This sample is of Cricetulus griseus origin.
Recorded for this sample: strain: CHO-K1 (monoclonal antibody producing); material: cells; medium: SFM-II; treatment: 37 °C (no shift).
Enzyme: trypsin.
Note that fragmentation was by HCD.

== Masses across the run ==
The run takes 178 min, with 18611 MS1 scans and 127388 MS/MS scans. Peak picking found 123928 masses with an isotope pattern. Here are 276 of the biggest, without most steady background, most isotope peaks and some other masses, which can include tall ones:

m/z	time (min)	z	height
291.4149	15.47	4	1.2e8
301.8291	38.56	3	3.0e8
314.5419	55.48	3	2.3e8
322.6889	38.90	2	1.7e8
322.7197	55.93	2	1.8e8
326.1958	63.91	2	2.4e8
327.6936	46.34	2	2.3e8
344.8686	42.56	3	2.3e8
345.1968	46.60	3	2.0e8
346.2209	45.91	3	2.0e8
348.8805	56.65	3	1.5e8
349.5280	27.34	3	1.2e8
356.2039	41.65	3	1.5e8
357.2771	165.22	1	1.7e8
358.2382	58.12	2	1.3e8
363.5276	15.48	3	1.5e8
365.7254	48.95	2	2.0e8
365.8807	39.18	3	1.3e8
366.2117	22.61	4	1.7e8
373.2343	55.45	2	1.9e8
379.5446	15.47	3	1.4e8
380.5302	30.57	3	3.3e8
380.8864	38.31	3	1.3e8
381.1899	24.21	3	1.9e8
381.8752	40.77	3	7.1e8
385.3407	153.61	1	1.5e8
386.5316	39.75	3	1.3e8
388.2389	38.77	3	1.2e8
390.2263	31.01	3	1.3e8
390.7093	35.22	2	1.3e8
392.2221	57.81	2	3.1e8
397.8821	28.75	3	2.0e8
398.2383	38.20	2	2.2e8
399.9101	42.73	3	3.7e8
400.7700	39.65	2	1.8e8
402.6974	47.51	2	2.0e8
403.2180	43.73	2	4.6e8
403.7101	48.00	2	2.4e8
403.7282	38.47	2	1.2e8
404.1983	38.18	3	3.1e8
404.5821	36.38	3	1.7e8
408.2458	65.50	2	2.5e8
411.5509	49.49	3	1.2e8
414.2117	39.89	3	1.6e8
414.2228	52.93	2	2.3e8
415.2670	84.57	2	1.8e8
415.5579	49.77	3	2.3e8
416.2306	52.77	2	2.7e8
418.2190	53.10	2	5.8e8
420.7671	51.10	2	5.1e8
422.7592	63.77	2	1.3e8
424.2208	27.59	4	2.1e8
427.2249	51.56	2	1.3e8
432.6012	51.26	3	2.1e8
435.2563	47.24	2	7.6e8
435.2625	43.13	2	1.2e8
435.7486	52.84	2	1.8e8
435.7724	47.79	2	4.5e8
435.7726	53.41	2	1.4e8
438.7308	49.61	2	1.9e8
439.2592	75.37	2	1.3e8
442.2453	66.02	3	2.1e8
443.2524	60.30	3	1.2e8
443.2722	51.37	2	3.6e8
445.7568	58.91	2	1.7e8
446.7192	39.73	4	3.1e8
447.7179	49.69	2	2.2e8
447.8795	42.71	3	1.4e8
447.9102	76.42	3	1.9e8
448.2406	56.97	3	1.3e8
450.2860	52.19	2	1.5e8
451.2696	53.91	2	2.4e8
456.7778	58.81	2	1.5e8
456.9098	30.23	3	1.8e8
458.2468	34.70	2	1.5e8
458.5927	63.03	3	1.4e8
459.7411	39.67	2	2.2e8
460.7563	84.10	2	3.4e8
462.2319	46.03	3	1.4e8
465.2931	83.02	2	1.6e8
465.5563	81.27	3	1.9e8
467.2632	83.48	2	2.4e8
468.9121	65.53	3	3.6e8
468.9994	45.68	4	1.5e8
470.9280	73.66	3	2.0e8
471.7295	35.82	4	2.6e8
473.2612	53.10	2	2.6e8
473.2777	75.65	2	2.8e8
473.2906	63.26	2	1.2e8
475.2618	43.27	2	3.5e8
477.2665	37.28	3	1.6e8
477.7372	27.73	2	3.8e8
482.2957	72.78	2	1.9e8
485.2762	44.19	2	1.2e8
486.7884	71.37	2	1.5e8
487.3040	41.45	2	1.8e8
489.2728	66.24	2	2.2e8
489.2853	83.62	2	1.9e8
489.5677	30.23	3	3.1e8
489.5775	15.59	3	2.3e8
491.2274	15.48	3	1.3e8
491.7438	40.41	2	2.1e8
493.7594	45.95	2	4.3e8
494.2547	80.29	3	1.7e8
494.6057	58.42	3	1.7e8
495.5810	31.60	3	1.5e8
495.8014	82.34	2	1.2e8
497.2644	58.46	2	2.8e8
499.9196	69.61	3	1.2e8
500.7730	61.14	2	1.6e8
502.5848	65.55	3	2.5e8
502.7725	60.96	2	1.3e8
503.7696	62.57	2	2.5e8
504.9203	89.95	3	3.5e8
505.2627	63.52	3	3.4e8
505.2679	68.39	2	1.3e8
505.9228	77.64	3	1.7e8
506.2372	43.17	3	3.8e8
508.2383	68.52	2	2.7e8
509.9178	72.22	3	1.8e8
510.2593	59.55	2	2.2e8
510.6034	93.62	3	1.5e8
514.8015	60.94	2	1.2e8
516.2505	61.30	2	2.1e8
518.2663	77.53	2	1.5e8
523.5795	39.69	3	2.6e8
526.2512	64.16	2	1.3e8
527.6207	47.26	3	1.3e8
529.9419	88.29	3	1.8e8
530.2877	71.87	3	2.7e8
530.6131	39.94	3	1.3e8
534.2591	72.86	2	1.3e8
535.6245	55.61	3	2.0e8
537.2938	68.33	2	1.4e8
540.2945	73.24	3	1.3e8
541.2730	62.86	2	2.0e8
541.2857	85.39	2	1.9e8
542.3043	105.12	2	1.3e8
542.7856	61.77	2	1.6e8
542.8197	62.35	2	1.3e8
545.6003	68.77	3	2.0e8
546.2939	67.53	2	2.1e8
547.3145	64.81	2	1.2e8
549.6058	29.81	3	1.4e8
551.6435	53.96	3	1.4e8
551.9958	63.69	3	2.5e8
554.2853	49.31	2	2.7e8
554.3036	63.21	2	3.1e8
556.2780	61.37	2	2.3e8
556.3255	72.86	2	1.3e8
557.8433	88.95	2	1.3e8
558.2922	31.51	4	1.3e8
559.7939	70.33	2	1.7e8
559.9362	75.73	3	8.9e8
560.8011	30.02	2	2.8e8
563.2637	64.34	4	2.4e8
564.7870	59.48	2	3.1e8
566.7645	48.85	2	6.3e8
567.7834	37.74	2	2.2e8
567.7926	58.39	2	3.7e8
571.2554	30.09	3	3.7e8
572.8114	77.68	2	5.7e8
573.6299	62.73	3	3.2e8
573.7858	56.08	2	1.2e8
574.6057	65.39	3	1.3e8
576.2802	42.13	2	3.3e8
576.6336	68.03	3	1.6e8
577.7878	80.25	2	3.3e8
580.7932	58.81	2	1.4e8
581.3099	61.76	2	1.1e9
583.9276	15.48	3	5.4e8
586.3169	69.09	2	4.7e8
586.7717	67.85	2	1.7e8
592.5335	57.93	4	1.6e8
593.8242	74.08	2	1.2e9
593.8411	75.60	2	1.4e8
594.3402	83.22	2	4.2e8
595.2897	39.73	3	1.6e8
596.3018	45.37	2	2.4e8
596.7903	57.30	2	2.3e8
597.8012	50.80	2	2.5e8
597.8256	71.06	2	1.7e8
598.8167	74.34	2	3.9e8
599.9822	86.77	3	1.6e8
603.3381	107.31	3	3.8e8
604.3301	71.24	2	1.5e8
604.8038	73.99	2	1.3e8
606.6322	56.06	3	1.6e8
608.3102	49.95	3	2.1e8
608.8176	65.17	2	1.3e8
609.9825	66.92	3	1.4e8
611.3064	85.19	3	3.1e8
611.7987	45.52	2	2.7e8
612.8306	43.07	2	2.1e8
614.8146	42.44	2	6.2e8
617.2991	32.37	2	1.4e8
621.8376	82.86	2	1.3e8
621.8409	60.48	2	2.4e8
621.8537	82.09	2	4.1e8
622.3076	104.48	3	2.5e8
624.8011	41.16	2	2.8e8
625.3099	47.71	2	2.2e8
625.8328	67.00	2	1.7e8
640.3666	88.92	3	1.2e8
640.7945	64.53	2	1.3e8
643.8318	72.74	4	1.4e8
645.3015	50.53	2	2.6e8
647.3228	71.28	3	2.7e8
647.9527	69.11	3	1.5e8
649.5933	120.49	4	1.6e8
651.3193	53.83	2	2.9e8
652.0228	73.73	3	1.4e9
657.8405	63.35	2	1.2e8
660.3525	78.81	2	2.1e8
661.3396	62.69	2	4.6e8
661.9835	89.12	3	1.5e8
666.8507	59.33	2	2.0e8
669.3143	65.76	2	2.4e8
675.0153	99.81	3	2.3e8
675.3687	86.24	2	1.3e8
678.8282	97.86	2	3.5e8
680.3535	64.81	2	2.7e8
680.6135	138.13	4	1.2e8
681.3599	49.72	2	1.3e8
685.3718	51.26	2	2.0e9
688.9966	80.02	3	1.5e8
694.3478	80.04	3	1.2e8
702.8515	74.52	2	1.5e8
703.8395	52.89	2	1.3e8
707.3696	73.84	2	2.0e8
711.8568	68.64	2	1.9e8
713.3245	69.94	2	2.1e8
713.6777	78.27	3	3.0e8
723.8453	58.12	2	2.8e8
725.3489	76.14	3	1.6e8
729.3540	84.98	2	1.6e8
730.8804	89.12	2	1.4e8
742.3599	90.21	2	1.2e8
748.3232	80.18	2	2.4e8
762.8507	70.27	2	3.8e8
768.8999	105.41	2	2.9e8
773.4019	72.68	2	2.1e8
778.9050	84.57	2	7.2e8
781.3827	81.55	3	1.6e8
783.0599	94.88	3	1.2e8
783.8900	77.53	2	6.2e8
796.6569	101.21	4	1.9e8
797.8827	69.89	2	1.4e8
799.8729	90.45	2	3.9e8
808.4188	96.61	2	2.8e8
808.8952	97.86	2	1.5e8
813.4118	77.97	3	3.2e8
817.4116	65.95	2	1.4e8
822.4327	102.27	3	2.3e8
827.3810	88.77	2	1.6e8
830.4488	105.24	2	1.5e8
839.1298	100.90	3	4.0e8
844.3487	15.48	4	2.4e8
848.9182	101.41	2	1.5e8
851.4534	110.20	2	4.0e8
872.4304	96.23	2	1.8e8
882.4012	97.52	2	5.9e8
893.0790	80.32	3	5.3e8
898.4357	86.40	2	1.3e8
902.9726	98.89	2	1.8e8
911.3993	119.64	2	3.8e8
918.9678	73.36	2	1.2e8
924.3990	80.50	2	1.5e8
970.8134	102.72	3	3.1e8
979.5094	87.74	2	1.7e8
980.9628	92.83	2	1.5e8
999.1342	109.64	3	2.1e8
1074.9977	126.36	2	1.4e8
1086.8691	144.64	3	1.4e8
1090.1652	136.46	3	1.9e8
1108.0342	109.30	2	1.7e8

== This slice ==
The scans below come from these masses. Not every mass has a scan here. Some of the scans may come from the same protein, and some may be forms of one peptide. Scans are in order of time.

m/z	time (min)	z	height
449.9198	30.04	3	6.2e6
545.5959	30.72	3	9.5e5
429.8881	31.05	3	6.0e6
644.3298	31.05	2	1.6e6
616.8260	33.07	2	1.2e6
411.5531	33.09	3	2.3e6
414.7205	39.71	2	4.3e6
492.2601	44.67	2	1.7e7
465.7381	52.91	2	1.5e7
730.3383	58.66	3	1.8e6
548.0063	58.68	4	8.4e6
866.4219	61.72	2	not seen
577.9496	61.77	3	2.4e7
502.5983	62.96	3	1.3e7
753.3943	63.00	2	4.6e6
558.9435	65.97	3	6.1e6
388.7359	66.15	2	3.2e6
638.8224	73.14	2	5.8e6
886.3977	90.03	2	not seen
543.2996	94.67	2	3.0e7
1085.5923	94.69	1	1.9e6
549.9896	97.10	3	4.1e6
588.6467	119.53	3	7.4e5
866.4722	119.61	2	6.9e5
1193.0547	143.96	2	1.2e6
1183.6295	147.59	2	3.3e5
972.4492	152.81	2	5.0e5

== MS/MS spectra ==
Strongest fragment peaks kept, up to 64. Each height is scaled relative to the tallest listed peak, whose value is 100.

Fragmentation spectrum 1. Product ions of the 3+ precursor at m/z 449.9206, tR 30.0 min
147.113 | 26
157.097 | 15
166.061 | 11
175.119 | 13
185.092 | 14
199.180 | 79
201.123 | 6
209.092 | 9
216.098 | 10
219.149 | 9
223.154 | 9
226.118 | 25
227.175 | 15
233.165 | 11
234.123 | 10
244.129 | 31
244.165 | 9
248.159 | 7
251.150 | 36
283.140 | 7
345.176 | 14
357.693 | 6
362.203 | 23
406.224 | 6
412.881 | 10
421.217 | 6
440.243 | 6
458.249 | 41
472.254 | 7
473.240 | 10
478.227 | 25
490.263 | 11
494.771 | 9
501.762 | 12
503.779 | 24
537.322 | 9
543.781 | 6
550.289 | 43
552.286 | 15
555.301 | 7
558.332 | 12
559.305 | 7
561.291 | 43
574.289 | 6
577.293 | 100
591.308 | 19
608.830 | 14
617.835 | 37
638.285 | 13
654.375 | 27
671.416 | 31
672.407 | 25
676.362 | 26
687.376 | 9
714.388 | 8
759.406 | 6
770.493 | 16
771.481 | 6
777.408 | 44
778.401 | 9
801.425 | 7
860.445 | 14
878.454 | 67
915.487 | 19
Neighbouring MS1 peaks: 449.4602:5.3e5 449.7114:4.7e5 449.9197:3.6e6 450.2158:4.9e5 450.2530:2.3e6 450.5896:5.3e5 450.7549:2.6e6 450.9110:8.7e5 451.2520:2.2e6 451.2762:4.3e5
Assigned peaks: {"147.113": "y_1", "248.159": "y_2", "362.203": "y_3", "490.263": "y_4", "577.293": "y_5", "676.362": "y_6", "777.408": "y_7", "878.454": "y_8", "503.779": "y_9++", "561.291": "y_10++", "617.835": "y_11++", "227.175": "b_2", "345.176": "y_3-NH3", "472.254": "y_4-H2O", "473.240": "y_4-NH3", "860.445": "y_8-H2O", "494.771": "y_9-H2O++", "552.286": "y_10-H2O++", "608.830": "y_11-H2O++", "654.375": "b_6-H2O", "199.180": "a_2", "201.123": "TV internal", "216.098": "SQ internal", "244.129": "DK internal"}
Leading candidate: LLDKTTVSQNTK
How sure: 99%
Source protein: NADH-cytochrome b5 reductase (LOC100752211, G3H3L4)

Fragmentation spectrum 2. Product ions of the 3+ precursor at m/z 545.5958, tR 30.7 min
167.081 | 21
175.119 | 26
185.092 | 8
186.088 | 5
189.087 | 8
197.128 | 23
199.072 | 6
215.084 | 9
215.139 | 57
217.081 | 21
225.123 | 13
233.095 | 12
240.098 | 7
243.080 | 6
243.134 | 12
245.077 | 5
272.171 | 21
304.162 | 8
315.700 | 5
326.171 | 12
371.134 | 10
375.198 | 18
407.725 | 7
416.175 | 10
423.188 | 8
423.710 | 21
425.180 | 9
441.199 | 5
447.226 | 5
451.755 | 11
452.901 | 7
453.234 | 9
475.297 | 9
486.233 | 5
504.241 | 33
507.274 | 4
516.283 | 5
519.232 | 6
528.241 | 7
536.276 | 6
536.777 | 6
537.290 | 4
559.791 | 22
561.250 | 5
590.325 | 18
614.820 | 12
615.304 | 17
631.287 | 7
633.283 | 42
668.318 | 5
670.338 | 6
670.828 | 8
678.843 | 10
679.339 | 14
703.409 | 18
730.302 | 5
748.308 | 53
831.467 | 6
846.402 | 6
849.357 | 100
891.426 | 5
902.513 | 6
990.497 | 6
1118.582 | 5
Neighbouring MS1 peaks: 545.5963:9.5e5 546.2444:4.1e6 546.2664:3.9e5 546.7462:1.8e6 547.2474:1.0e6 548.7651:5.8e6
Assigned peaks: {"175.119": "y_1", "475.297": "y_4", "590.325": "y_5", "703.409": "y_6", "831.467": "y_7", "902.513": "y_8", "451.755": "y_8++", "516.283": "y_9++", "1118.582": "y_10", "559.791": "y_10++", "407.725": "y_7-NH3++", "507.274": "y_9-H2O++", "614.820": "y_11-H2O++", "615.304": "y_11-NH3++", "678.843": "y_12-H2O++", "679.339": "y_12-NH3++", "243.080": "b_2-H2O", "371.134": "b_3-H2O", "233.095": "a_2", "416.175": "QSEA internal"}
Leading candidate: EMQQSEAQIDTAKR
How sure: 99%
Source protein: Probable ATP-dependent RNA helicase DDX27 (Ddx27, A0A8C2M796)
Probable co-eluting peptide: ELTDEEAER (2+), giving b_2 243.134, y_2 304.162, y_3 375.198, y_4 504.241, y_5 633.283, y_6 748.308, y_7 849.357

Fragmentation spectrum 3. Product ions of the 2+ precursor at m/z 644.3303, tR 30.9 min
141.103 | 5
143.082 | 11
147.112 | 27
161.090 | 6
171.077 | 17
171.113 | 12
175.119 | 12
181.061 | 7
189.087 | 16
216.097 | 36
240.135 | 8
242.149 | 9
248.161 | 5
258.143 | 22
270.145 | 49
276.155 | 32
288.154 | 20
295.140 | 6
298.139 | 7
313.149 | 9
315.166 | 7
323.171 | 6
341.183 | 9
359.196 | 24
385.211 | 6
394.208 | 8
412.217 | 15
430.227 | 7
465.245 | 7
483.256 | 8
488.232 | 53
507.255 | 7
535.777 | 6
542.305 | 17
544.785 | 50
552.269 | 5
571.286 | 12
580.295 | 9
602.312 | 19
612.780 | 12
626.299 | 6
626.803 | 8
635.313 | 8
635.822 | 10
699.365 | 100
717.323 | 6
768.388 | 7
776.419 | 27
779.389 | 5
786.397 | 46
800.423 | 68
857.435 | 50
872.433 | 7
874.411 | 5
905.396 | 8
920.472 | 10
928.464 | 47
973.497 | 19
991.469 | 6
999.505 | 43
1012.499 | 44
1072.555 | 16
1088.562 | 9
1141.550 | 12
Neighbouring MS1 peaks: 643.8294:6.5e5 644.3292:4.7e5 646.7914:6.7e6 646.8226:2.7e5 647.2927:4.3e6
Assigned peaks: {"147.112": "y_1", "276.155": "y_2", "488.232": "y_4", "872.433": "y_7", "973.497": "y_8", "1072.555": "y_9", "216.097": "b_2", "315.166": "b_3", "800.423": "b_7", "1012.499": "b_9", "1141.550": "b_10", "571.286": "b_10++", "258.143": "y_2-H2O", "298.139": "b_3-NH3", "635.313": "precursor-H2O++", "635.822": "precursor-NH3++"}
Leading candidate: SQVTLRDPDEK
How sure: 99%
Source protein: NADH-cytochrome b5 reductase (LOC100752211, G3H3L4)

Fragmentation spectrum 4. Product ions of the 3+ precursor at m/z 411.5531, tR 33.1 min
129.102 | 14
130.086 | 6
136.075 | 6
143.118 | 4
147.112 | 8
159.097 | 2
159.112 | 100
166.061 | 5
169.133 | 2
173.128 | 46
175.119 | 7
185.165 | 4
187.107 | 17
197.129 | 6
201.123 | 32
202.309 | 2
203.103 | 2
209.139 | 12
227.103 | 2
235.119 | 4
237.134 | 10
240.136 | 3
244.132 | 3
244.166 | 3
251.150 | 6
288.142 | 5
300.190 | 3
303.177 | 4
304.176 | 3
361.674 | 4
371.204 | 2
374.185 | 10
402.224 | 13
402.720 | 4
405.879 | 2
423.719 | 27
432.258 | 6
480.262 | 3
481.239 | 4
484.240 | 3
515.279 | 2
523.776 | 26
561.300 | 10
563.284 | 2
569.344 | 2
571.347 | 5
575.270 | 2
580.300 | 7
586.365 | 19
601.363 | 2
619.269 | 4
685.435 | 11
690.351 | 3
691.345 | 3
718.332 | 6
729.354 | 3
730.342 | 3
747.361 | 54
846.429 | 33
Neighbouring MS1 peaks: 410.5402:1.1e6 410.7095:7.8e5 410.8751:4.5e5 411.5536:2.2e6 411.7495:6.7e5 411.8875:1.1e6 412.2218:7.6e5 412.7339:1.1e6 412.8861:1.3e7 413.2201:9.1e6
Assigned peaks: {"147.112": "y_1", "432.258": "y_3", "561.300": "y_4", "747.361": "y_6", "374.185": "y_6++", "846.429": "y_7", "423.719": "y_7++", "480.262": "y_8++", "523.776": "y_9++", "187.107": "b_2", "129.102": "y_1-H2O", "130.086": "y_1-NH3", "729.354": "y_6-H2O", "730.342": "y_6-NH3", "159.112": "a_2", "405.879": "precursor-NH3+++", "173.128": "SL-CO internal", "201.123": "SL internal", "300.190": "VSL internal"}
Leading candidate: SVSLVGEEERK
How sure: 99%
Source protein: Probable ATP-dependent RNA helicase DDX27 (Ddx27, A0A8C2M796)

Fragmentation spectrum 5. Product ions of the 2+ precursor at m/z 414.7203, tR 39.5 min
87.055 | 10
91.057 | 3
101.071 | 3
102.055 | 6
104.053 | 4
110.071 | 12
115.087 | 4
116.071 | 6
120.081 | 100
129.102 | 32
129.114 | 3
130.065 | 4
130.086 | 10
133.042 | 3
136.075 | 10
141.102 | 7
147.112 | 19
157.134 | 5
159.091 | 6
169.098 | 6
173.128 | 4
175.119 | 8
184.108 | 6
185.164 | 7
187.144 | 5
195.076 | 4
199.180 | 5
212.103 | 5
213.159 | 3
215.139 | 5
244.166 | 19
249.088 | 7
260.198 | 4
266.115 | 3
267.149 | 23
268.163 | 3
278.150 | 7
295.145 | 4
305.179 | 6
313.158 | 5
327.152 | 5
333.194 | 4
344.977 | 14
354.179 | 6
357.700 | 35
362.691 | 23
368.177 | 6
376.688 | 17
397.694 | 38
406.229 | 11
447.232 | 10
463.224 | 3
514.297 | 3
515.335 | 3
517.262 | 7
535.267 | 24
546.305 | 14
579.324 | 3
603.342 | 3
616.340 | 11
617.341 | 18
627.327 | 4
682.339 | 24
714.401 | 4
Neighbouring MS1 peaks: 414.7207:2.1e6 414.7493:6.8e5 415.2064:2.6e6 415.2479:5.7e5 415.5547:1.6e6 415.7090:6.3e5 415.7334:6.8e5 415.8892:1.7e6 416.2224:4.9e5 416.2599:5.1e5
Assigned peaks: {"147.112": "y_1", "333.194": "y_2", "447.232": "y_3", "546.305": "y_4", "617.341": "y_5", "714.401": "y_6", "357.700": "y_6++", "212.103": "b_2", "682.339": "b_6", "129.102": "y_1-H2O", "130.086": "y_1-NH3", "195.076": "b_2-NH3", "266.115": "b_3-NH3", "87.055": "a_1", "184.108": "a_2", "159.091": "immonium W"}
Leading candidate: NPAVNWK
How sure: 99%
Source protein: Exportin-2 (Cse1l, G3HES3)

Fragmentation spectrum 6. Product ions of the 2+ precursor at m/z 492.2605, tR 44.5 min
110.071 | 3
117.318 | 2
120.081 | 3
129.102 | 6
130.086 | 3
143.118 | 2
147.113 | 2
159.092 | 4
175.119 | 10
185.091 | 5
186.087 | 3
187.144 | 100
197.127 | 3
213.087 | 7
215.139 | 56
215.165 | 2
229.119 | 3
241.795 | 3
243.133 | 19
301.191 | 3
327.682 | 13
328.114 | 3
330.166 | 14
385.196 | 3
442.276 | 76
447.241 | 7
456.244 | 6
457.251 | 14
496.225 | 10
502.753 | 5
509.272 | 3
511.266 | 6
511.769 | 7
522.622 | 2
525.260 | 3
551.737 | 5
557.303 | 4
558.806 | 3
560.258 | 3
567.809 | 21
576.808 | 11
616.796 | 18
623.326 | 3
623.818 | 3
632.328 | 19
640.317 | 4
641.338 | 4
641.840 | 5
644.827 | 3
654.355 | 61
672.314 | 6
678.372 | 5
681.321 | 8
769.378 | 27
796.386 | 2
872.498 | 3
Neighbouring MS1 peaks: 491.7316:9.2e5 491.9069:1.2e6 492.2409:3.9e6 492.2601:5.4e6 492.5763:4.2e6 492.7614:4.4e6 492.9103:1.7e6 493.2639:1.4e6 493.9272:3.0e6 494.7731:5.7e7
Assigned peaks: {"175.119": "y_1", "442.276": "y_4", "557.303": "y_5", "654.355": "y_6", "327.682": "y_6++", "769.378": "y_7", "385.196": "y_7++", "215.139": "b_2", "330.166": "b_3", "197.127": "b_2-H2O", "187.144": "a_2", "185.091": "DP-CO internal", "213.087": "DP internal", "229.119": "LD internal", "328.114": "DPD internal"}
Leading candidate: TLDPDPAVR
How sure: 98%
Source protein: Exportin-2 (Cse1l, G3HES3)

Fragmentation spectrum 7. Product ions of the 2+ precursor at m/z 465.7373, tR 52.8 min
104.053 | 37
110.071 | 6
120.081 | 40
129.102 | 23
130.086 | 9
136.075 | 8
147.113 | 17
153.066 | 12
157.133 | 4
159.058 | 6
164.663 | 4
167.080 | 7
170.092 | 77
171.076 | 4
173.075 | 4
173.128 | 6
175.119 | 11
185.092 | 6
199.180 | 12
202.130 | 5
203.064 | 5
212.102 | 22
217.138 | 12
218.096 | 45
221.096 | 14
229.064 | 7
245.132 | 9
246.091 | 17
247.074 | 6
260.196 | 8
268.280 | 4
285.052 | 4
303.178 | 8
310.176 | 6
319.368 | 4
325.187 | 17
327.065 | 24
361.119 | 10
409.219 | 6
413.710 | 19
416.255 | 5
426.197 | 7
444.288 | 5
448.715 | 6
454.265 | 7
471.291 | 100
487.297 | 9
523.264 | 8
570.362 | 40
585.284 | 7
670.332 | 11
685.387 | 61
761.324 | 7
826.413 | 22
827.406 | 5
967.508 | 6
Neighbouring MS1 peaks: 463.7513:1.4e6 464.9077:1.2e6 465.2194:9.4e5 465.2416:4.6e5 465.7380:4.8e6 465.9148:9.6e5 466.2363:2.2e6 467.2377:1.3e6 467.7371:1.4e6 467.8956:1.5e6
Assigned peaks: {"147.113": "y_1", "260.196": "y_2", "471.291": "y_4", "570.362": "y_5", "685.387": "y_6", "246.091": "b_2", "361.119": "b_3", "129.102": "y_1-H2O", "130.086": "y_1-NH3", "454.265": "y_4-NH3", "229.064": "b_2-NH3", "218.096": "a_2", "212.102": "PN internal", "247.074": "MD internal", "325.187": "PNI internal", "426.197": "DVPN internal", "104.053": "immonium M"}
Leading candidate: NMDVPNIK
How sure: 99%
Source protein: Eukaryotic translation initiation factor 5A (Eif5a, A0A8C2MWQ9)

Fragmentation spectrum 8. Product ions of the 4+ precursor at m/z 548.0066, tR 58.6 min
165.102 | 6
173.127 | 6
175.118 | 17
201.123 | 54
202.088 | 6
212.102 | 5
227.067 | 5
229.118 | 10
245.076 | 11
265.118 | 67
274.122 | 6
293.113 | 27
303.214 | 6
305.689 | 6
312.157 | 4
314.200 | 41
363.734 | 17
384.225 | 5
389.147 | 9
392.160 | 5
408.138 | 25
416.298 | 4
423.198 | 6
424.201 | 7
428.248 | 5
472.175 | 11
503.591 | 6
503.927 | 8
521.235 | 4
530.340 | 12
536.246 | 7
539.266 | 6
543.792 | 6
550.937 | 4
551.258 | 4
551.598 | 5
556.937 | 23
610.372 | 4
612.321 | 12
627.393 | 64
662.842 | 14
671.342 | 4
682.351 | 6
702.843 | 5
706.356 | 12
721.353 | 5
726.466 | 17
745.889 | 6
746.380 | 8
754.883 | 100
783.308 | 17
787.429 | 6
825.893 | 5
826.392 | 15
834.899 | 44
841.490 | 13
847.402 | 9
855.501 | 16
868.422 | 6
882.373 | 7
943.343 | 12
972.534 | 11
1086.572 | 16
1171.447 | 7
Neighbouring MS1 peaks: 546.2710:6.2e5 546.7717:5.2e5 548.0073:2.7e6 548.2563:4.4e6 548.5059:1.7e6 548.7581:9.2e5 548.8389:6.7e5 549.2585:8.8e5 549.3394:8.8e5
Assigned peaks: {"175.118": "y_1", "303.214": "y_2", "416.298": "y_3", "530.340": "y_4", "627.393": "y_5", "314.200": "y_5++", "726.466": "y_6", "363.734": "y_6++", "841.490": "y_7", "972.534": "y_8", "1086.572": "y_9", "543.792": "y_9++", "612.321": "y_10++", "662.842": "y_11++", "706.356": "y_12++", "754.883": "y_13++", "503.591": "y_13+++", "834.899": "y_14++", "556.937": "y_14+++", "293.113": "b_2", "408.138": "b_3", "610.372": "y_5-NH3", "305.689": "y_5-NH3++", "746.380": "y_13-NH3++", "825.893": "y_14-H2O++", "826.392": "y_14-NH3++", "265.118": "a_2", "201.123": "DI-CO internal", "212.102": "PN internal", "227.067": "ED-H2O internal", "229.118": "DI internal", "245.076": "ED internal", "274.122": "IC(cam) internal", "312.157": "DVP internal", "389.147": "DIC(cam) internal", "423.198": "PSTH internal", "503.927": "y_13+++ isotope"}
Leading candidate: YEDIC(cam)PSTHNMDVPNIKR
How sure: 99%
Source protein: Eukaryotic translation initiation factor 5A (Eif5a, A0A8C2MWQ9)

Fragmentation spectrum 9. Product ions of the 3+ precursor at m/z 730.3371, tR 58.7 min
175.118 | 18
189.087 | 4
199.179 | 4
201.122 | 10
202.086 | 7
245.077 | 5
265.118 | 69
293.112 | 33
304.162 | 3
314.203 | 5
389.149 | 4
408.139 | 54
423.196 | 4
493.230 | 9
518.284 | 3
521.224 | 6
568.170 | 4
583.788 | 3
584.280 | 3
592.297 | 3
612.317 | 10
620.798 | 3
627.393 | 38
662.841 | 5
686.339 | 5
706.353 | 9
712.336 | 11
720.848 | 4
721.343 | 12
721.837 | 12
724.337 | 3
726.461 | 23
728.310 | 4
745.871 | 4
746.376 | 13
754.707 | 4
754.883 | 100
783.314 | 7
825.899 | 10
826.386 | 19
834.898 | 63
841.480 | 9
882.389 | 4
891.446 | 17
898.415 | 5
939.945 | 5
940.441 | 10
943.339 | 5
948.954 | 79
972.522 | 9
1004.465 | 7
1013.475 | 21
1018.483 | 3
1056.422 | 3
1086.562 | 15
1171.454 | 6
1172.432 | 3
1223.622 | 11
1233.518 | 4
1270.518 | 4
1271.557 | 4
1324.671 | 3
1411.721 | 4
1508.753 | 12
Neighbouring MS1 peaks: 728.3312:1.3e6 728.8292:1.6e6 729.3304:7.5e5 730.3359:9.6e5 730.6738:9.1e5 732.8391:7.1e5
The same neutral mass as scan 8, at another charge and at about the same time. Recurring here: that scan's y_7, y_8, y_9, y_10++, y_11++, y_12++, y_13++ and y_14++.
Assigned peaks: {"175.118": "y_1", "627.393": "y_5", "314.203": "y_5++", "726.461": "y_6", "841.480": "y_7", "972.522": "y_8", "1086.562": "y_9", "1223.622": "y_10", "612.317": "y_10++", "1324.671": "y_11", "662.841": "y_11++", "1411.721": "y_12", "706.353": "y_12++", "1508.753": "y_13", "754.883": "y_13++", "834.898": "y_14++", "891.446": "y_15++", "948.954": "y_16++", "1013.475": "y_17++", "293.112": "b_2", "408.139": "b_3", "521.224": "b_4", "745.871": "y_13-H2O++", "746.376": "y_13-NH3++", "825.899": "y_14-H2O++", "826.386": "y_14-NH3++", "939.945": "y_16-H2O++", "940.441": "y_16-NH3++", "1004.465": "y_17-H2O++", "265.118": "a_2", "493.230": "a_4", "724.337": "precursor-H2O+++", "189.087": "ST internal", "245.077": "ED internal", "389.149": "DIC(cam) internal", "423.196": "PSTH internal"}
Leading candidate: YEDIC(cam)PSTHNMDVPNIKR
How sure: 99%
Source protein: Eukaryotic translation initiation factor 5A (Eif5a, A0A8C2MWQ9)

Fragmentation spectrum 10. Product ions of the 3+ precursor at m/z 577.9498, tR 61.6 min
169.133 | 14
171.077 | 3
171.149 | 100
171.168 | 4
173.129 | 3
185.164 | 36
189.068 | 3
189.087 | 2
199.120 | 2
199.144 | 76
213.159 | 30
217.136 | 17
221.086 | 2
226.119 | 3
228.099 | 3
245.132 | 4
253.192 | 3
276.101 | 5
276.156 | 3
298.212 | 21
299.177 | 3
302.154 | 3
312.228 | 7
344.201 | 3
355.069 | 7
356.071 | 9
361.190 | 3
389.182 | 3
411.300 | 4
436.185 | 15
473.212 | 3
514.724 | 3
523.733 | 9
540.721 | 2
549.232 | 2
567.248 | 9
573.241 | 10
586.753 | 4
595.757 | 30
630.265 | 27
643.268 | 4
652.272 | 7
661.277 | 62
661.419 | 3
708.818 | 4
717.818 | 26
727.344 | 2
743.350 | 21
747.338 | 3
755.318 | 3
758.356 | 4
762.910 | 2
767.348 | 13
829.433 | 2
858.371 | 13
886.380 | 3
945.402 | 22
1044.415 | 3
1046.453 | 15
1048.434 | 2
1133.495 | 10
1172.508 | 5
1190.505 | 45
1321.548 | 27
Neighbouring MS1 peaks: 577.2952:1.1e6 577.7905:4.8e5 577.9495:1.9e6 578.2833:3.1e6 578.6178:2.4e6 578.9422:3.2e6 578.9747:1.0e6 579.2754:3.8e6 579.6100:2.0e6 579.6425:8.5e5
Assigned peaks: {"276.156": "y_2", "436.185": "y_3", "573.241": "y_4", "630.265": "y_5", "743.350": "y_6", "858.371": "y_7", "945.402": "y_8", "473.212": "y_8++", "1046.453": "y_9", "523.733": "y_9++", "1133.495": "y_10", "567.248": "y_10++", "1190.505": "y_11", "595.757": "y_11++", "1321.548": "y_12", "661.277": "y_12++", "717.818": "y_13++", "767.348": "y_14++", "199.144": "b_2", "298.212": "b_3", "411.300": "b_4", "514.724": "y_9-H2O++", "1172.508": "y_11-H2O", "586.753": "y_11-H2O++", "652.272": "y_12-H2O++", "708.818": "y_13-H2O++", "758.356": "y_14-H2O++", "171.149": "a_2", "171.077": "ST-H2O internal", "185.164": "VL-CO internal", "189.068": "MG internal", "189.087": "ST internal", "213.159": "VL internal", "217.136": "LM-CO internal", "245.132": "LM internal", "276.101": "MGS internal", "302.154": "LMG internal", "312.228": "VVL internal", "344.201": "VLM internal", "389.182": "LMGS internal"}
Leading candidate: VVVLMGSTSDLGHC(cam)EK
How sure: 99%
Source protein: Bifunctional phosphoribosylaminoimidazole carboxylase/phosphoribosylaminoimidazole succinocarboxamide synthetase (PAICS, M1RNR0)

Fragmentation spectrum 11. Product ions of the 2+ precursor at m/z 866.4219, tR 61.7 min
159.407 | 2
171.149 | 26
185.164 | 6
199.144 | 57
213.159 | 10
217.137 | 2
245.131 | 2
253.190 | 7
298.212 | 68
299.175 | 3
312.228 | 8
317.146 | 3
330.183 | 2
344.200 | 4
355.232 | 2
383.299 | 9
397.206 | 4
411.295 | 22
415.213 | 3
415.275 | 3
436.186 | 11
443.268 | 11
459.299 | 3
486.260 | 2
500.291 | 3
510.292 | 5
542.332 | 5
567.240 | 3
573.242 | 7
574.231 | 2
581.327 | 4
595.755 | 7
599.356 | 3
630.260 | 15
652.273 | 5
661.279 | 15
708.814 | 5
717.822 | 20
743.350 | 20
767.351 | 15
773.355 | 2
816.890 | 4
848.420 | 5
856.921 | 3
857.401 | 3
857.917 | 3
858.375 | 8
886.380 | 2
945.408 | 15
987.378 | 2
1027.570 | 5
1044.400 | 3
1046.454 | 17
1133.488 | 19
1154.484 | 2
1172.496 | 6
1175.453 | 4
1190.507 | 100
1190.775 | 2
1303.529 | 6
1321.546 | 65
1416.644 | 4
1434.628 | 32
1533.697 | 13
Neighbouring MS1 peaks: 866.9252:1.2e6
The same neutral mass as scan 10, in a different charge state and at about the same time. Shared peaks include scan 10's y_10, y_10++, y_11, y_11++, y_12, y_12++, y_13++ and y_14++.
Assigned peaks: {"436.186": "y_3", "573.242": "y_4", "630.260": "y_5", "743.350": "y_6", "858.375": "y_7", "945.408": "y_8", "1046.454": "y_9", "1133.488": "y_10", "567.240": "y_10++", "1190.507": "y_11", "595.755": "y_11++", "1321.546": "y_12", "661.279": "y_12++", "1434.628": "y_13", "717.822": "y_13++", "1533.697": "y_14", "767.351": "y_14++", "816.890": "y_15++", "199.144": "b_2", "298.212": "b_3", "411.295": "b_4", "542.332": "b_5", "599.356": "b_6", "1172.496": "y_11-H2O", "1303.529": "y_12-H2O", "652.273": "y_12-H2O++", "708.814": "y_13-H2O++", "171.149": "a_2", "383.299": "a_4", "857.917": "precursor-NH3++", "185.164": "VL-CO internal", "213.159": "VL internal", "217.137": "LM-CO internal", "245.131": "LM internal", "312.228": "VVL internal", "344.200": "VLM internal", "443.268": "VVLM internal"}
Leading candidate: VVVLMGSTSDLGHC(cam)EK
How sure: 99%
Source protein: Bifunctional phosphoribosylaminoimidazole carboxylase/phosphoribosylaminoimidazole succinocarboxamide synthetase (PAICS, M1RNR0)

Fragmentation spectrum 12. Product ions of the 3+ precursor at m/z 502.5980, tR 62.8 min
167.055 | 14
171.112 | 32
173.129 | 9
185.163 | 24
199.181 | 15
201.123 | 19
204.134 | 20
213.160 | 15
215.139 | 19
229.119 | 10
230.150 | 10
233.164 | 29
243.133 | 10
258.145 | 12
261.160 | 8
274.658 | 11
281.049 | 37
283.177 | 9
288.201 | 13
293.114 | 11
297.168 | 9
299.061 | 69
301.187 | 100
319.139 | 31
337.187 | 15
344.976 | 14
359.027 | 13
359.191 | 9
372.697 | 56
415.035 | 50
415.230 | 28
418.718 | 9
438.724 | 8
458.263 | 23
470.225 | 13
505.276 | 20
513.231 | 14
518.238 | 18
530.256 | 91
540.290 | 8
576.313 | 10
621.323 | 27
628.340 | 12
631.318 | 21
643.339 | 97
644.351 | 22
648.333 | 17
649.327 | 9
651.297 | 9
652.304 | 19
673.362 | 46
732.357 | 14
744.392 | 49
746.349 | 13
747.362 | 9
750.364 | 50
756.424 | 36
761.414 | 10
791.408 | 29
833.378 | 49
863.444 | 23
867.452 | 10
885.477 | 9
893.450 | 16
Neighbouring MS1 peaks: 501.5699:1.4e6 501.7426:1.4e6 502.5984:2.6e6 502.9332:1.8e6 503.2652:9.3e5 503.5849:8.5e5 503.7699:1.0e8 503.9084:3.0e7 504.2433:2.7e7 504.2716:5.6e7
Assigned peaks: {"204.134": "y_2", "301.187": "y_3", "415.230": "y_4", "530.256": "y_5", "643.339": "y_6", "756.424": "y_7", "230.150": "b_2", "359.191": "b_3", "458.263": "b_4", "621.323": "b_5", "750.364": "b_6", "863.444": "b_7", "283.177": "y_3-H2O", "513.231": "y_5-NH3", "867.452": "y_8-H2O", "732.357": "b_6-H2O"}
Leading candidate: TKEVYELLDNPGK
How sure: 99%
Source protein: Bifunctional phosphoribosylaminoimidazole carboxylase/phosphoribosylaminoimidazole succinocarboxamide synthetase (PAICS, M1RNR0)

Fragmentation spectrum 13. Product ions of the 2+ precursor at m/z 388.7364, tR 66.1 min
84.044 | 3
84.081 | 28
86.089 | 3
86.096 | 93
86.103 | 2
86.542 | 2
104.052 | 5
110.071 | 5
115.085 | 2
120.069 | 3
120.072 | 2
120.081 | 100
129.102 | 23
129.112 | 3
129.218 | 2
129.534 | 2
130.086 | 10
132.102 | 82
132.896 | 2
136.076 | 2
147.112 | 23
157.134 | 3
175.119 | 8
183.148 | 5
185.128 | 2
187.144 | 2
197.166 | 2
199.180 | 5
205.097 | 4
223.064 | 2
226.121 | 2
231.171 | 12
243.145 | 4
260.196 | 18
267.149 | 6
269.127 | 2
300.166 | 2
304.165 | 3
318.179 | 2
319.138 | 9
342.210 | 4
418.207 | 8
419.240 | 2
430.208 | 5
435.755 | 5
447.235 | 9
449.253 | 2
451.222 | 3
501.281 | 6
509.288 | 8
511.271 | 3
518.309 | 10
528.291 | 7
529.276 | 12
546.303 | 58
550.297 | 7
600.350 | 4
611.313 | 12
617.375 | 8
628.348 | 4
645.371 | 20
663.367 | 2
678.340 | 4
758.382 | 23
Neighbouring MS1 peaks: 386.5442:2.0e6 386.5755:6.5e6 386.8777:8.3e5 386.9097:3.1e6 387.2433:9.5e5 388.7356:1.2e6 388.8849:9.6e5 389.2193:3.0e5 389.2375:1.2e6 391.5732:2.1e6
Assigned peaks: {"132.102": "y_1", "231.171": "y_2", "243.145": "b_2", "300.166": "b_3", "447.235": "b_4", "546.303": "b_5", "645.371": "b_6", "226.121": "b_2-NH3", "430.208": "b_4-NH3", "528.291": "b_5-H2O", "529.276": "b_5-NH3", "628.348": "b_6-NH3", "419.240": "a_4", "518.309": "a_5", "617.375": "a_6", "205.097": "GF internal", "304.165": "GFV internal", "319.138": "NGF internal", "418.207": "NGFV internal", "84.081": "immonium K-NH3", "86.096": "immonium L/I", "120.081": "immonium F"}
Leading candidate: KNGFVVL
How sure: 95%
Source protein: Eukaryotic translation initiation factor 5A (Eif5a, A0A8C2MWQ9)

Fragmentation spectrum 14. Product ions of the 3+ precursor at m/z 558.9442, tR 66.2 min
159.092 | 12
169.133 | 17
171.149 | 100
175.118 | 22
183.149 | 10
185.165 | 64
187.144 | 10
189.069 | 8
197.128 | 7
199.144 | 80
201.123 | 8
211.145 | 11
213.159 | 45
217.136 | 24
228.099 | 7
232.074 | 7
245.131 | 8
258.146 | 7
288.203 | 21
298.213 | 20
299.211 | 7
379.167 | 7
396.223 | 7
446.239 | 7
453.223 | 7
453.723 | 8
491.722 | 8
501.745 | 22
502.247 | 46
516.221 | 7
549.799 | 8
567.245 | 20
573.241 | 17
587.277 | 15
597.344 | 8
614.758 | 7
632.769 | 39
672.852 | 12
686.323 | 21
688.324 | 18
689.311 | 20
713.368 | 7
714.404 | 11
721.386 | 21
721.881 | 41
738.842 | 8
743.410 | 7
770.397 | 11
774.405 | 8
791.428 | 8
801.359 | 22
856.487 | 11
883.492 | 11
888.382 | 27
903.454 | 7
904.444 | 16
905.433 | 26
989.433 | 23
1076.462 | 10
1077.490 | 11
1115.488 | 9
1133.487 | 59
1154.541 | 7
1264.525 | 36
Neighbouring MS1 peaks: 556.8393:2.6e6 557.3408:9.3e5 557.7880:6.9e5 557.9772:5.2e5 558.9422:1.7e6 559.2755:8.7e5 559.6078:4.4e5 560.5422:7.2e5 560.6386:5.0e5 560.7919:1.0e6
Against scan 10, this peptide measures about 57.02 Da lighter. The peaks in common include scan 10's b_2 and b_3. Shifted by that mass: that scan's y_3 to 379.167, y_4 to 516.221, y_5 to 573.241, y_6 to 686.323, y_7 to 801.359.
Assigned peaks: {"379.167": "y_3", "516.221": "y_4", "573.241": "y_5", "686.323": "y_6", "801.359": "y_7", "888.382": "y_8", "989.433": "y_9", "1076.462": "y_10", "1133.487": "y_11", "567.245": "y_11++", "1264.525": "y_12", "632.769": "y_12++", "689.311": "y_13++", "738.842": "y_14++", "199.144": "b_2", "298.213": "b_3", "258.146": "y_2-H2O", "1115.488": "y_11-H2O", "171.149": "a_2", "185.165": "VL-CO internal", "189.069": "MG internal", "213.159": "VL internal", "217.136": "LM-CO internal", "245.131": "LM internal"}
Leading candidate: VVVLMGSTSDLGHCEK
How sure: 99%
Source protein: Bifunctional phosphoribosylaminoimidazole carboxylase/phosphoribosylaminoimidazole succinocarboxamide synthetase (PAICS, M1RNR0)

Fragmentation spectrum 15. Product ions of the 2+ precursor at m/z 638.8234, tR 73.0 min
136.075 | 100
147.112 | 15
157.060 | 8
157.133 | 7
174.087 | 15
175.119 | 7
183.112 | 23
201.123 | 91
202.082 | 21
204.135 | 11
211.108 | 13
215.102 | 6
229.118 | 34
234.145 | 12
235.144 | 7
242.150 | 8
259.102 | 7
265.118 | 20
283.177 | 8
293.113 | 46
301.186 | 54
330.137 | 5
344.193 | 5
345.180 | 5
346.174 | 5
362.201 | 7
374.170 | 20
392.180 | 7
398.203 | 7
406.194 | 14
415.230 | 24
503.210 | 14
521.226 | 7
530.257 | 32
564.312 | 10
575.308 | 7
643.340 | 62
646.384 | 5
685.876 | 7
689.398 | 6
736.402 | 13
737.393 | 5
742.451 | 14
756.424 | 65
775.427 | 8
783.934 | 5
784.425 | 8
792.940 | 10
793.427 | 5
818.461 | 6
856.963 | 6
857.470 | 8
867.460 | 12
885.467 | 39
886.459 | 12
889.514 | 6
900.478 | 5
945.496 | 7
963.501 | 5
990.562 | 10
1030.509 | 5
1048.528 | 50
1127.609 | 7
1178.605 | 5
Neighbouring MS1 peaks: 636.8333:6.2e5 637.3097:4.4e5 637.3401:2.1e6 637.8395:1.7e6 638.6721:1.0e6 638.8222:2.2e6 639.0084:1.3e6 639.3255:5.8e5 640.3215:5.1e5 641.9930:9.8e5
Against scan 12, the neutral mass is about 229.14 Da lighter. Recurring here: scan 12's y_2, y_3, y_4, y_5, y_6 and y_7. Moved by the same mass: that scan's b_4 to 229.118 (b_2 here), b_5 to 392.180 (b_3 here), b_6 to 521.226 (b_4 here).
Assigned peaks: {"147.112": "y_1", "204.135": "y_2", "301.186": "y_3", "415.230": "y_4", "530.257": "y_5", "643.340": "y_6", "756.424": "y_7", "885.467": "y_8", "1048.528": "y_9", "229.118": "b_2", "392.180": "b_3", "521.226": "b_4", "283.177": "y_3-H2O", "398.203": "y_4-NH3", "867.460": "y_8-H2O", "1030.509": "y_9-H2O", "211.108": "b_2-H2O", "374.170": "b_3-H2O", "503.210": "b_4-H2O", "201.123": "a_2", "265.118": "YE-CO internal", "293.113": "YE internal", "406.194": "YEL internal", "136.075": "immonium Y"}
Leading candidate: EVYELLDNPGK
How sure: 99%
Source protein: Bifunctional phosphoribosylaminoimidazole carboxylase/phosphoribosylaminoimidazole succinocarboxamide synthetase (PAICS, M1RNR0)

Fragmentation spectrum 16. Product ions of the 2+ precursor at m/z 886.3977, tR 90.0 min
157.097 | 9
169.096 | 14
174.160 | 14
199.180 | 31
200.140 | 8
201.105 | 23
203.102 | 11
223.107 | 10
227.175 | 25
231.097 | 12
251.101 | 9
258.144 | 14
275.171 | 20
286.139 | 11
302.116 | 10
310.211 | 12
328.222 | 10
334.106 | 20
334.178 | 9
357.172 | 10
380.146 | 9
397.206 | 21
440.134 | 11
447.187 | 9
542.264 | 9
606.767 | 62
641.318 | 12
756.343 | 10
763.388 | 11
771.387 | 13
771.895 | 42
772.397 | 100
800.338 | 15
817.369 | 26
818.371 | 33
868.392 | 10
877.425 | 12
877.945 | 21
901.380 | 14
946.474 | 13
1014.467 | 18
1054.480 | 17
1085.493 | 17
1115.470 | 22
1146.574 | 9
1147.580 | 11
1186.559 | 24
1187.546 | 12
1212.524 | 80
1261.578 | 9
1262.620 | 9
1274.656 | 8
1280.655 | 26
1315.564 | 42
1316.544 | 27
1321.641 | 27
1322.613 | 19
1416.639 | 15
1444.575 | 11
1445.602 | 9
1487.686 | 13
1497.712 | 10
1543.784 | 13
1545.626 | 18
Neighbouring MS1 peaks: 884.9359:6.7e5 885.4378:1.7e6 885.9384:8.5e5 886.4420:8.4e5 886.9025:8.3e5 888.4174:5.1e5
Assigned peaks: {"641.318": "y_5", "756.343": "y_6", "1115.470": "y_9", "1212.524": "y_10", "606.767": "y_10++", "1444.575": "y_12", "1545.626": "y_13", "227.175": "b_2", "328.222": "b_3", "310.211": "b_3-H2O", "542.264": "b_5-H2O", "199.180": "a_2", "334.106": "TEC internal", "447.187": "LTEC internal"}
Leading candidate: LLTECPPMMDTEYTK
How sure: 90%
Source protein: Exportin-2 (Cse1l, G3HES3)

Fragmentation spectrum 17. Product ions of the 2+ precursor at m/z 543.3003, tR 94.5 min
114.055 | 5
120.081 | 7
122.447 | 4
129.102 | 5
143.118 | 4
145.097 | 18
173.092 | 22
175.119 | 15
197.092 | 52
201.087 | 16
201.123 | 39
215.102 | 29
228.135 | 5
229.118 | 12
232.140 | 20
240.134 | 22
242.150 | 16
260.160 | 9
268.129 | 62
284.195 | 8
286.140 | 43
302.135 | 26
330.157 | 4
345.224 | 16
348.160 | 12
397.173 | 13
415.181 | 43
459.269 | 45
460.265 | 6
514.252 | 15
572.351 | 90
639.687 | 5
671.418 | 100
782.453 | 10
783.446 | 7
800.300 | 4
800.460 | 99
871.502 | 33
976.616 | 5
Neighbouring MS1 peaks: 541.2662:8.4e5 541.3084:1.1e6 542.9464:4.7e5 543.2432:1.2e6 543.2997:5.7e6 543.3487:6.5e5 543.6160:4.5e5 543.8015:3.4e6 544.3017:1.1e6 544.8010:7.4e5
Assigned peaks: {"175.119": "y_1", "232.140": "y_2", "345.224": "y_3", "459.269": "y_4", "572.351": "y_5", "671.418": "y_6", "800.460": "y_7", "871.502": "y_8", "114.055": "b_1", "215.102": "b_2", "286.140": "b_3", "415.181": "b_4", "514.252": "b_5", "782.453": "y_7-H2O", "783.446": "y_7-NH3", "197.092": "b_2-H2O", "268.129": "b_3-H2O", "397.173": "b_4-H2O", "145.097": "TA-CO internal", "173.092": "TA internal", "201.087": "AE internal", "201.123": "EV-CO internal", "228.135": "LN internal", "229.118": "EV internal", "302.135": "TAE internal"}
Leading candidate: (ac)-ATAEVLNIGR
How sure: 99%
Source protein: Bifunctional phosphoribosylaminoimidazole carboxylase/phosphoribosylaminoimidazole succinocarboxamide synthetase (PAICS, M1RNR0)

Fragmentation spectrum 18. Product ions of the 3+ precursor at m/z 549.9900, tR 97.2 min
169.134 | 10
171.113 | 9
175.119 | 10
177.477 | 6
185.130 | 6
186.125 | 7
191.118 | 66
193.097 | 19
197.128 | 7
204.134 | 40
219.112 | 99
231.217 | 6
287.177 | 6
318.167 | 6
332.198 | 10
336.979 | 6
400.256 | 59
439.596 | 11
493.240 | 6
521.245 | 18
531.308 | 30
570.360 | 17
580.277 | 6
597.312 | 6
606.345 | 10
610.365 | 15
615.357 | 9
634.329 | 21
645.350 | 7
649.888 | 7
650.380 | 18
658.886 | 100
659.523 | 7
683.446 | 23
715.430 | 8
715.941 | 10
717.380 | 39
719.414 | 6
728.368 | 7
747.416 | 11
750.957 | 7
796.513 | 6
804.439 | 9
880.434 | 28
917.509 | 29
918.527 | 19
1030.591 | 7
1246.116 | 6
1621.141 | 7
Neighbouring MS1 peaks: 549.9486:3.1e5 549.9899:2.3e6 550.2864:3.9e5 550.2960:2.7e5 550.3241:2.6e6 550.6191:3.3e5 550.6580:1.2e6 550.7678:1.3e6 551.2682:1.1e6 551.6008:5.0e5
Assigned peaks: {"204.134": "y_2", "400.256": "y_4", "570.360": "y_6", "683.446": "y_7", "610.365": "y_12++", "658.886": "y_13++", "439.596": "y_13+++", "715.430": "y_14++", "750.957": "y_15++", "219.112": "b_2", "332.198": "b_3", "186.125": "y_2-H2O", "1030.591": "y_10-NH3", "649.888": "y_13-H2O++", "650.380": "y_13-NH3++", "191.118": "a_2", "169.134": "PV-CO internal", "171.113": "LG internal", "185.130": "AL internal", "197.128": "PV internal", "521.245": "PTANH internal", "634.329": "PTANHI internal"}
Leading candidate: FALPTANHILGLPVGK
How sure: 99%
Source protein: NADH-cytochrome b5 reductase (LOC100752211, G3H3L4)

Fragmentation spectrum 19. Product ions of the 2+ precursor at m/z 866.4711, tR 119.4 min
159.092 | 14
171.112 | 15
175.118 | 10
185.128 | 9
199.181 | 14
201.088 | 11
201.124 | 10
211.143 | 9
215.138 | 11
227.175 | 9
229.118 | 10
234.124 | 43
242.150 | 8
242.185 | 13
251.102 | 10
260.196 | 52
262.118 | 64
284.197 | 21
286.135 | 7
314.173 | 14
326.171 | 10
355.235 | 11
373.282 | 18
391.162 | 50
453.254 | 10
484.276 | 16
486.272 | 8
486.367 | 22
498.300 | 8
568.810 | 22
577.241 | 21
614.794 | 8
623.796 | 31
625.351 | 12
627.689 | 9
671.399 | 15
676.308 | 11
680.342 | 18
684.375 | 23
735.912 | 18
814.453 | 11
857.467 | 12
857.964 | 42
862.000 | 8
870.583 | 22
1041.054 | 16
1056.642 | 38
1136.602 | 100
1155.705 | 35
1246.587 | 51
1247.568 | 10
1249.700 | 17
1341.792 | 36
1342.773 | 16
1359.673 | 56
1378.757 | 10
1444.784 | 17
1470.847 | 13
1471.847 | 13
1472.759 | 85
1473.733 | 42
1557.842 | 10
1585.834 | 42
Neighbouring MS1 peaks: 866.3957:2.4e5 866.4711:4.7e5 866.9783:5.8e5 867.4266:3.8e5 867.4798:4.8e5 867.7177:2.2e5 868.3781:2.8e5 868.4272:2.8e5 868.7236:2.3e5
Assigned peaks: {"260.196": "y_2", "373.282": "y_3", "486.367": "y_4", "870.583": "y_7", "1056.642": "y_9", "1155.705": "y_10", "1341.792": "y_11", "671.399": "y_11++", "1470.847": "y_12", "735.912": "y_12++", "262.118": "b_2", "391.162": "b_3", "577.241": "b_4", "676.308": "b_5", "1246.587": "b_10", "623.796": "b_10++", "1359.673": "b_11", "680.342": "b_11++", "1472.759": "b_12", "1585.834": "b_13", "242.185": "y_2-H2O", "614.794": "b_10-H2O++", "234.124": "a_2", "1557.842": "a_13", "857.467": "precursor-H2O++", "857.964": "precursor-NH3++", "171.112": "VA internal", "199.181": "LL-CO internal", "201.124": "VE-CO internal", "227.175": "LL internal", "229.118": "VE internal", "159.092": "immonium W", "1471.847": "y_12 isotope"}
Leading candidate: NFEWVADRVELLLK
How sure: 99%
Source protein: Bifunctional phosphoribosylaminoimidazole carboxylase/phosphoribosylaminoimidazole succinocarboxamide synthetase (PAICS, M1RNR0)

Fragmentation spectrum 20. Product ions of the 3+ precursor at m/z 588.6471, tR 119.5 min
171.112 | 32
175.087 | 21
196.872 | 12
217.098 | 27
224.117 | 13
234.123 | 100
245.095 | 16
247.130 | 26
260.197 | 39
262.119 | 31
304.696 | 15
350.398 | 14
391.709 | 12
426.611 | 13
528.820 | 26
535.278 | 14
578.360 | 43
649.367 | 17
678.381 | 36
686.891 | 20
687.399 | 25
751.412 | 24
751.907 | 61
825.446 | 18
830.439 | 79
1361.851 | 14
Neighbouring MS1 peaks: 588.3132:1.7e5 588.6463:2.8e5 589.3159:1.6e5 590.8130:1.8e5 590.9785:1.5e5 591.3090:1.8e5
Assigned peaks: {"260.197": "y_2", "528.820": "y_9++", "578.360": "y_10++", "687.399": "y_11++", "751.907": "y_12++", "825.446": "y_13++", "262.119": "b_2", "678.381": "y_11-H2O++", "245.095": "b_2-NH3", "234.123": "a_2", "171.112": "VA internal"}
Leading candidate: NFEW(diox)VADRVELLLK
How sure: 40%
Source protein: Bifunctional phosphoribosylaminoimidazole carboxylase/phosphoribosylaminoimidazole succinocarboxamide synthetase (PAICS, M1RNR0), if the peptide is right

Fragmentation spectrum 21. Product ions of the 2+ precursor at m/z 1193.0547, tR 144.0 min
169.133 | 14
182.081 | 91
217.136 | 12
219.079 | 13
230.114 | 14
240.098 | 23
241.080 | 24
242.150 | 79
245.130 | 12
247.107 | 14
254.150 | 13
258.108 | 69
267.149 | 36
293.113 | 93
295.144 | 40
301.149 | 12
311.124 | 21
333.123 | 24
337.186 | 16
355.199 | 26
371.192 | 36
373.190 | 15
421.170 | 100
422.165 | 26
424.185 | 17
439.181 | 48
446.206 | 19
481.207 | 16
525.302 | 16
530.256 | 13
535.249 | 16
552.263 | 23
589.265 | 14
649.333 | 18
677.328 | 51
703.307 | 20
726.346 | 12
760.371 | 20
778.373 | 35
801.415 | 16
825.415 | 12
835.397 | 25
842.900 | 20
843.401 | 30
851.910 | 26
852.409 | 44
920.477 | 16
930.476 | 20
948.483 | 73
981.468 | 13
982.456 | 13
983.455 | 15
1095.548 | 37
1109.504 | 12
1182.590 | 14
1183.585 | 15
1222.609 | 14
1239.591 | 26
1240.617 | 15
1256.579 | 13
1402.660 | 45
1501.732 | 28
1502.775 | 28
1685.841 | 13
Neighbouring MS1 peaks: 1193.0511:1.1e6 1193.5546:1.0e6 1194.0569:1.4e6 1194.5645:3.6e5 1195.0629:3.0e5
Assigned peaks: {"182.081": "y_1", "311.124": "y_2", "439.181": "y_3", "552.263": "y_4", "983.455": "y_8", "295.144": "b_2", "424.185": "b_3", "481.207": "b_4", "677.328": "b_6", "778.373": "b_7", "835.397": "b_8", "948.483": "b_9", "1095.548": "b_10", "1182.590": "b_11", "1239.591": "b_12", "1402.660": "b_13", "1501.732": "b_14", "293.113": "y_2-H2O", "421.170": "y_3-H2O", "760.371": "b_7-H2O", "930.476": "b_9-H2O", "267.149": "a_2", "649.333": "a_6", "217.136": "ML-CO internal", "219.079": "SM internal", "230.114": "QE-CO internal", "240.098": "QE-H2O internal", "242.150": "LQ internal", "245.130": "ML internal", "254.150": "GPV internal", "258.108": "QE internal", "301.149": "VNS internal", "333.123": "NSM internal", "355.199": "GPVT internal", "371.192": "LQE internal", "373.190": "MLQ internal", "446.206": "NSML internal", "1183.585": "b_11 isotope"}
Leading candidate: FFEGPVTGIFSGYVNSMLQEY
How sure: 99%
Source protein: Exportin-2 (Cse1l, G3HES3)

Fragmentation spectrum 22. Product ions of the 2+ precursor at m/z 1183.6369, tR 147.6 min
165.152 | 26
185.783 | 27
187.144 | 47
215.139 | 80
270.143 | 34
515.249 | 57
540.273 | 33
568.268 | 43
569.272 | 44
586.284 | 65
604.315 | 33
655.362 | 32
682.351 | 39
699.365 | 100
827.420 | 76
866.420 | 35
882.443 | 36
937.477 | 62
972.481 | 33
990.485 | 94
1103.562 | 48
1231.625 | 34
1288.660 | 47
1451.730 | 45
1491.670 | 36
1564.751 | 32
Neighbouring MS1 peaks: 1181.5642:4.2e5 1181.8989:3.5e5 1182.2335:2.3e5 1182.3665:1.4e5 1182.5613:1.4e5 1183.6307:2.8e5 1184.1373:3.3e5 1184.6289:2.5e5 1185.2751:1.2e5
Assigned peaks: {"515.249": "b_5", "586.284": "b_6", "699.365": "b_7", "827.420": "b_8", "990.485": "b_9", "1103.562": "b_10", "1231.625": "b_11", "1288.660": "b_12", "1451.730": "b_13", "568.268": "b_6-H2O", "682.351": "b_7-NH3", "972.481": "b_9-H2O", "187.144": "TL-CO internal", "215.139": "TL internal"}
Leading candidate: SLNAEALQYLQGYLQAASVTLL
How sure: 90%
Source protein: Exportin-2 (Cse1l, G3HES3)

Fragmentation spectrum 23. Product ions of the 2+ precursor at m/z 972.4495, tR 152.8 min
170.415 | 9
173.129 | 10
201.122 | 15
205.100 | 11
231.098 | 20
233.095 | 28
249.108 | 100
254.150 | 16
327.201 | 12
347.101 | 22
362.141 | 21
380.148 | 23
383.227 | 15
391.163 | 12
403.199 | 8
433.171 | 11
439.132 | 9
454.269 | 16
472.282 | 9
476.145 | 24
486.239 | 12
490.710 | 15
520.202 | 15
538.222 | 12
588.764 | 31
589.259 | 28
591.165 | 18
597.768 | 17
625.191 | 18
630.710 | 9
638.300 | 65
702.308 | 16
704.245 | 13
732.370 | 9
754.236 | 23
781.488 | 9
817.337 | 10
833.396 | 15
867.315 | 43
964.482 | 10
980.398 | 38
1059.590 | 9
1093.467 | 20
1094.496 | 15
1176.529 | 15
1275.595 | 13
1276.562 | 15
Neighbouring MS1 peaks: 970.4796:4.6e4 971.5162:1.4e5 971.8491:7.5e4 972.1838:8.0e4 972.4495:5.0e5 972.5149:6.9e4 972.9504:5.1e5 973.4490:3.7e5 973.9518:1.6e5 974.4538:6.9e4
Assigned peaks: {"249.108": "y_2", "380.148": "y_3", "538.222": "y_5", "439.132": "b_3", "625.191": "b_5", "754.236": "b_6", "867.315": "b_7", "980.398": "b_8", "1093.467": "b_9", "231.098": "y_2-H2O", "362.141": "y_3-H2O", "433.171": "y_4-H2O", "520.202": "y_5-H2O", "732.370": "y_7-H2O", "833.396": "y_8-H2O", "1059.590": "y_10-H2O", "1176.529": "b_10-H2O", "1275.595": "b_11-H2O", "173.129": "TV-CO internal", "201.122": "TV internal", "205.100": "MT-CO internal", "233.095": "MT internal", "347.101": "C(cam)GE internal", "391.163": "SAMT internal", "403.199": "LSAM internal", "476.145": "C(cam)GEE internal"}
Leading candidate: YDC(cam)GEEILITVLSAMTE
How sure: 99%
Source protein: Eukaryotic translation initiation factor 5A (Eif5a, A0A8C2MWQ9)

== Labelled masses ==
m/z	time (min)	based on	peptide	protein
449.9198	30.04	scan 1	LLDKTTVSQNTK	NADH-cytochrome b5 reductase (G3H3L4)
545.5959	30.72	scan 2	EMQQSEAQIDTAKR	Ddx27
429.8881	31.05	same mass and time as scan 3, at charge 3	SQVTLRDPDEK	NADH-cytochrome b5 reductase (G3H3L4)
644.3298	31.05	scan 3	SQVTLRDPDEK	NADH-cytochrome b5 reductase (G3H3L4)
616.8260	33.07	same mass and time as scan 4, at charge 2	SVSLVGEEERK	Ddx27
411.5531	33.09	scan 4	SVSLVGEEERK	Ddx27
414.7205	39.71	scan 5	NPAVNWK	Cse1l
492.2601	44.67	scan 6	TLDPDPAVR	Cse1l
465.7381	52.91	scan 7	NMDVPNIK	Eif5a
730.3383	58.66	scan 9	YEDIC(cam)PSTHNMDVPNIKR	Eif5a
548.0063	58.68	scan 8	YEDIC(cam)PSTHNMDVPNIKR	Eif5a
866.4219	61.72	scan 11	VVVLMGSTSDLGHC(cam)EK	PAICS
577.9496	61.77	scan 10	VVVLMGSTSDLGHC(cam)EK	PAICS
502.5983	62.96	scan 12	TKEVYELLDNPGK	PAICS
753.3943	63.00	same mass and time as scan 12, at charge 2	TKEVYELLDNPGK	PAICS
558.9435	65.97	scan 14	VVVLMGSTSDLGHCEK	PAICS
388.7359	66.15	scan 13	KNGFVVL	Eif5a
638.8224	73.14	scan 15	EVYELLDNPGK	PAICS
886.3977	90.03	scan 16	LLTECPPMMDTEYTK	Cse1l
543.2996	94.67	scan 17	(ac)-ATAEVLNIGR	PAICS
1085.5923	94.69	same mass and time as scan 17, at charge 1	(ac)-ATAEVLNIGR	PAICS
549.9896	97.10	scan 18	FALPTANHILGLPVGK	NADH-cytochrome b5 reductase (G3H3L4)
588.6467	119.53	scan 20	NFEW(diox)VADRVELLLK (only a guess)	PAICS, if the peptide is right
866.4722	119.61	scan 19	NFEWVADRVELLLK	PAICS
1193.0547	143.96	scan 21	FFEGPVTGIFSGYVNSMLQEY	Cse1l
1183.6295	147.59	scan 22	SLNAEALQYLQGYLQAASVTLL	Cse1l
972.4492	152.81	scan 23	YDC(cam)GEEILITVLSAMTE	Eif5a

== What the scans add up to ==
- Scans 1, 3 and 18: 3 peptides of NADH-cytochrome b5 reductase (LOC100752211, G3H3L4). These scans cover residues 36-46, 51-62 and 66-81 of its 305 residues.
- Scans 2 and 4: 2 peptides of Probable ATP-dependent RNA helicase DDX27 (Ddx27, A0A8C2M796). These scans cover residues 556-566 and 615-628 of its 788 residues.
- Scans 5, 6, 16, 21 and 22: 5 peptides of Exportin-2 (Cse1l, G3HES3). These scans cover residues 18-26, 396-416, 419-425, 849-863 and 950-971 of its 971 residues.
- Scans 7, 8, 9, 13 and 23: 4 peptides of Eukaryotic translation initiation factor 5A (Eif5a, A0A8C2MWQ9). These scans cover residues 27-33, 69-86 and 127-143 of its 154 residues.
- Scans 10, 11, 12, 14, 15, 17 and 19: 5 peptides of Bifunctional phosphoribosylaminoimidazole carboxylase/phosphoribosylaminoimidazole succinocarboxamide synthetase (PAICS, M1RNR0). These scans cover residues 2-11, 18-30, 248-261 and 268-283 of its 425 residues. Scan 20 may belong here too.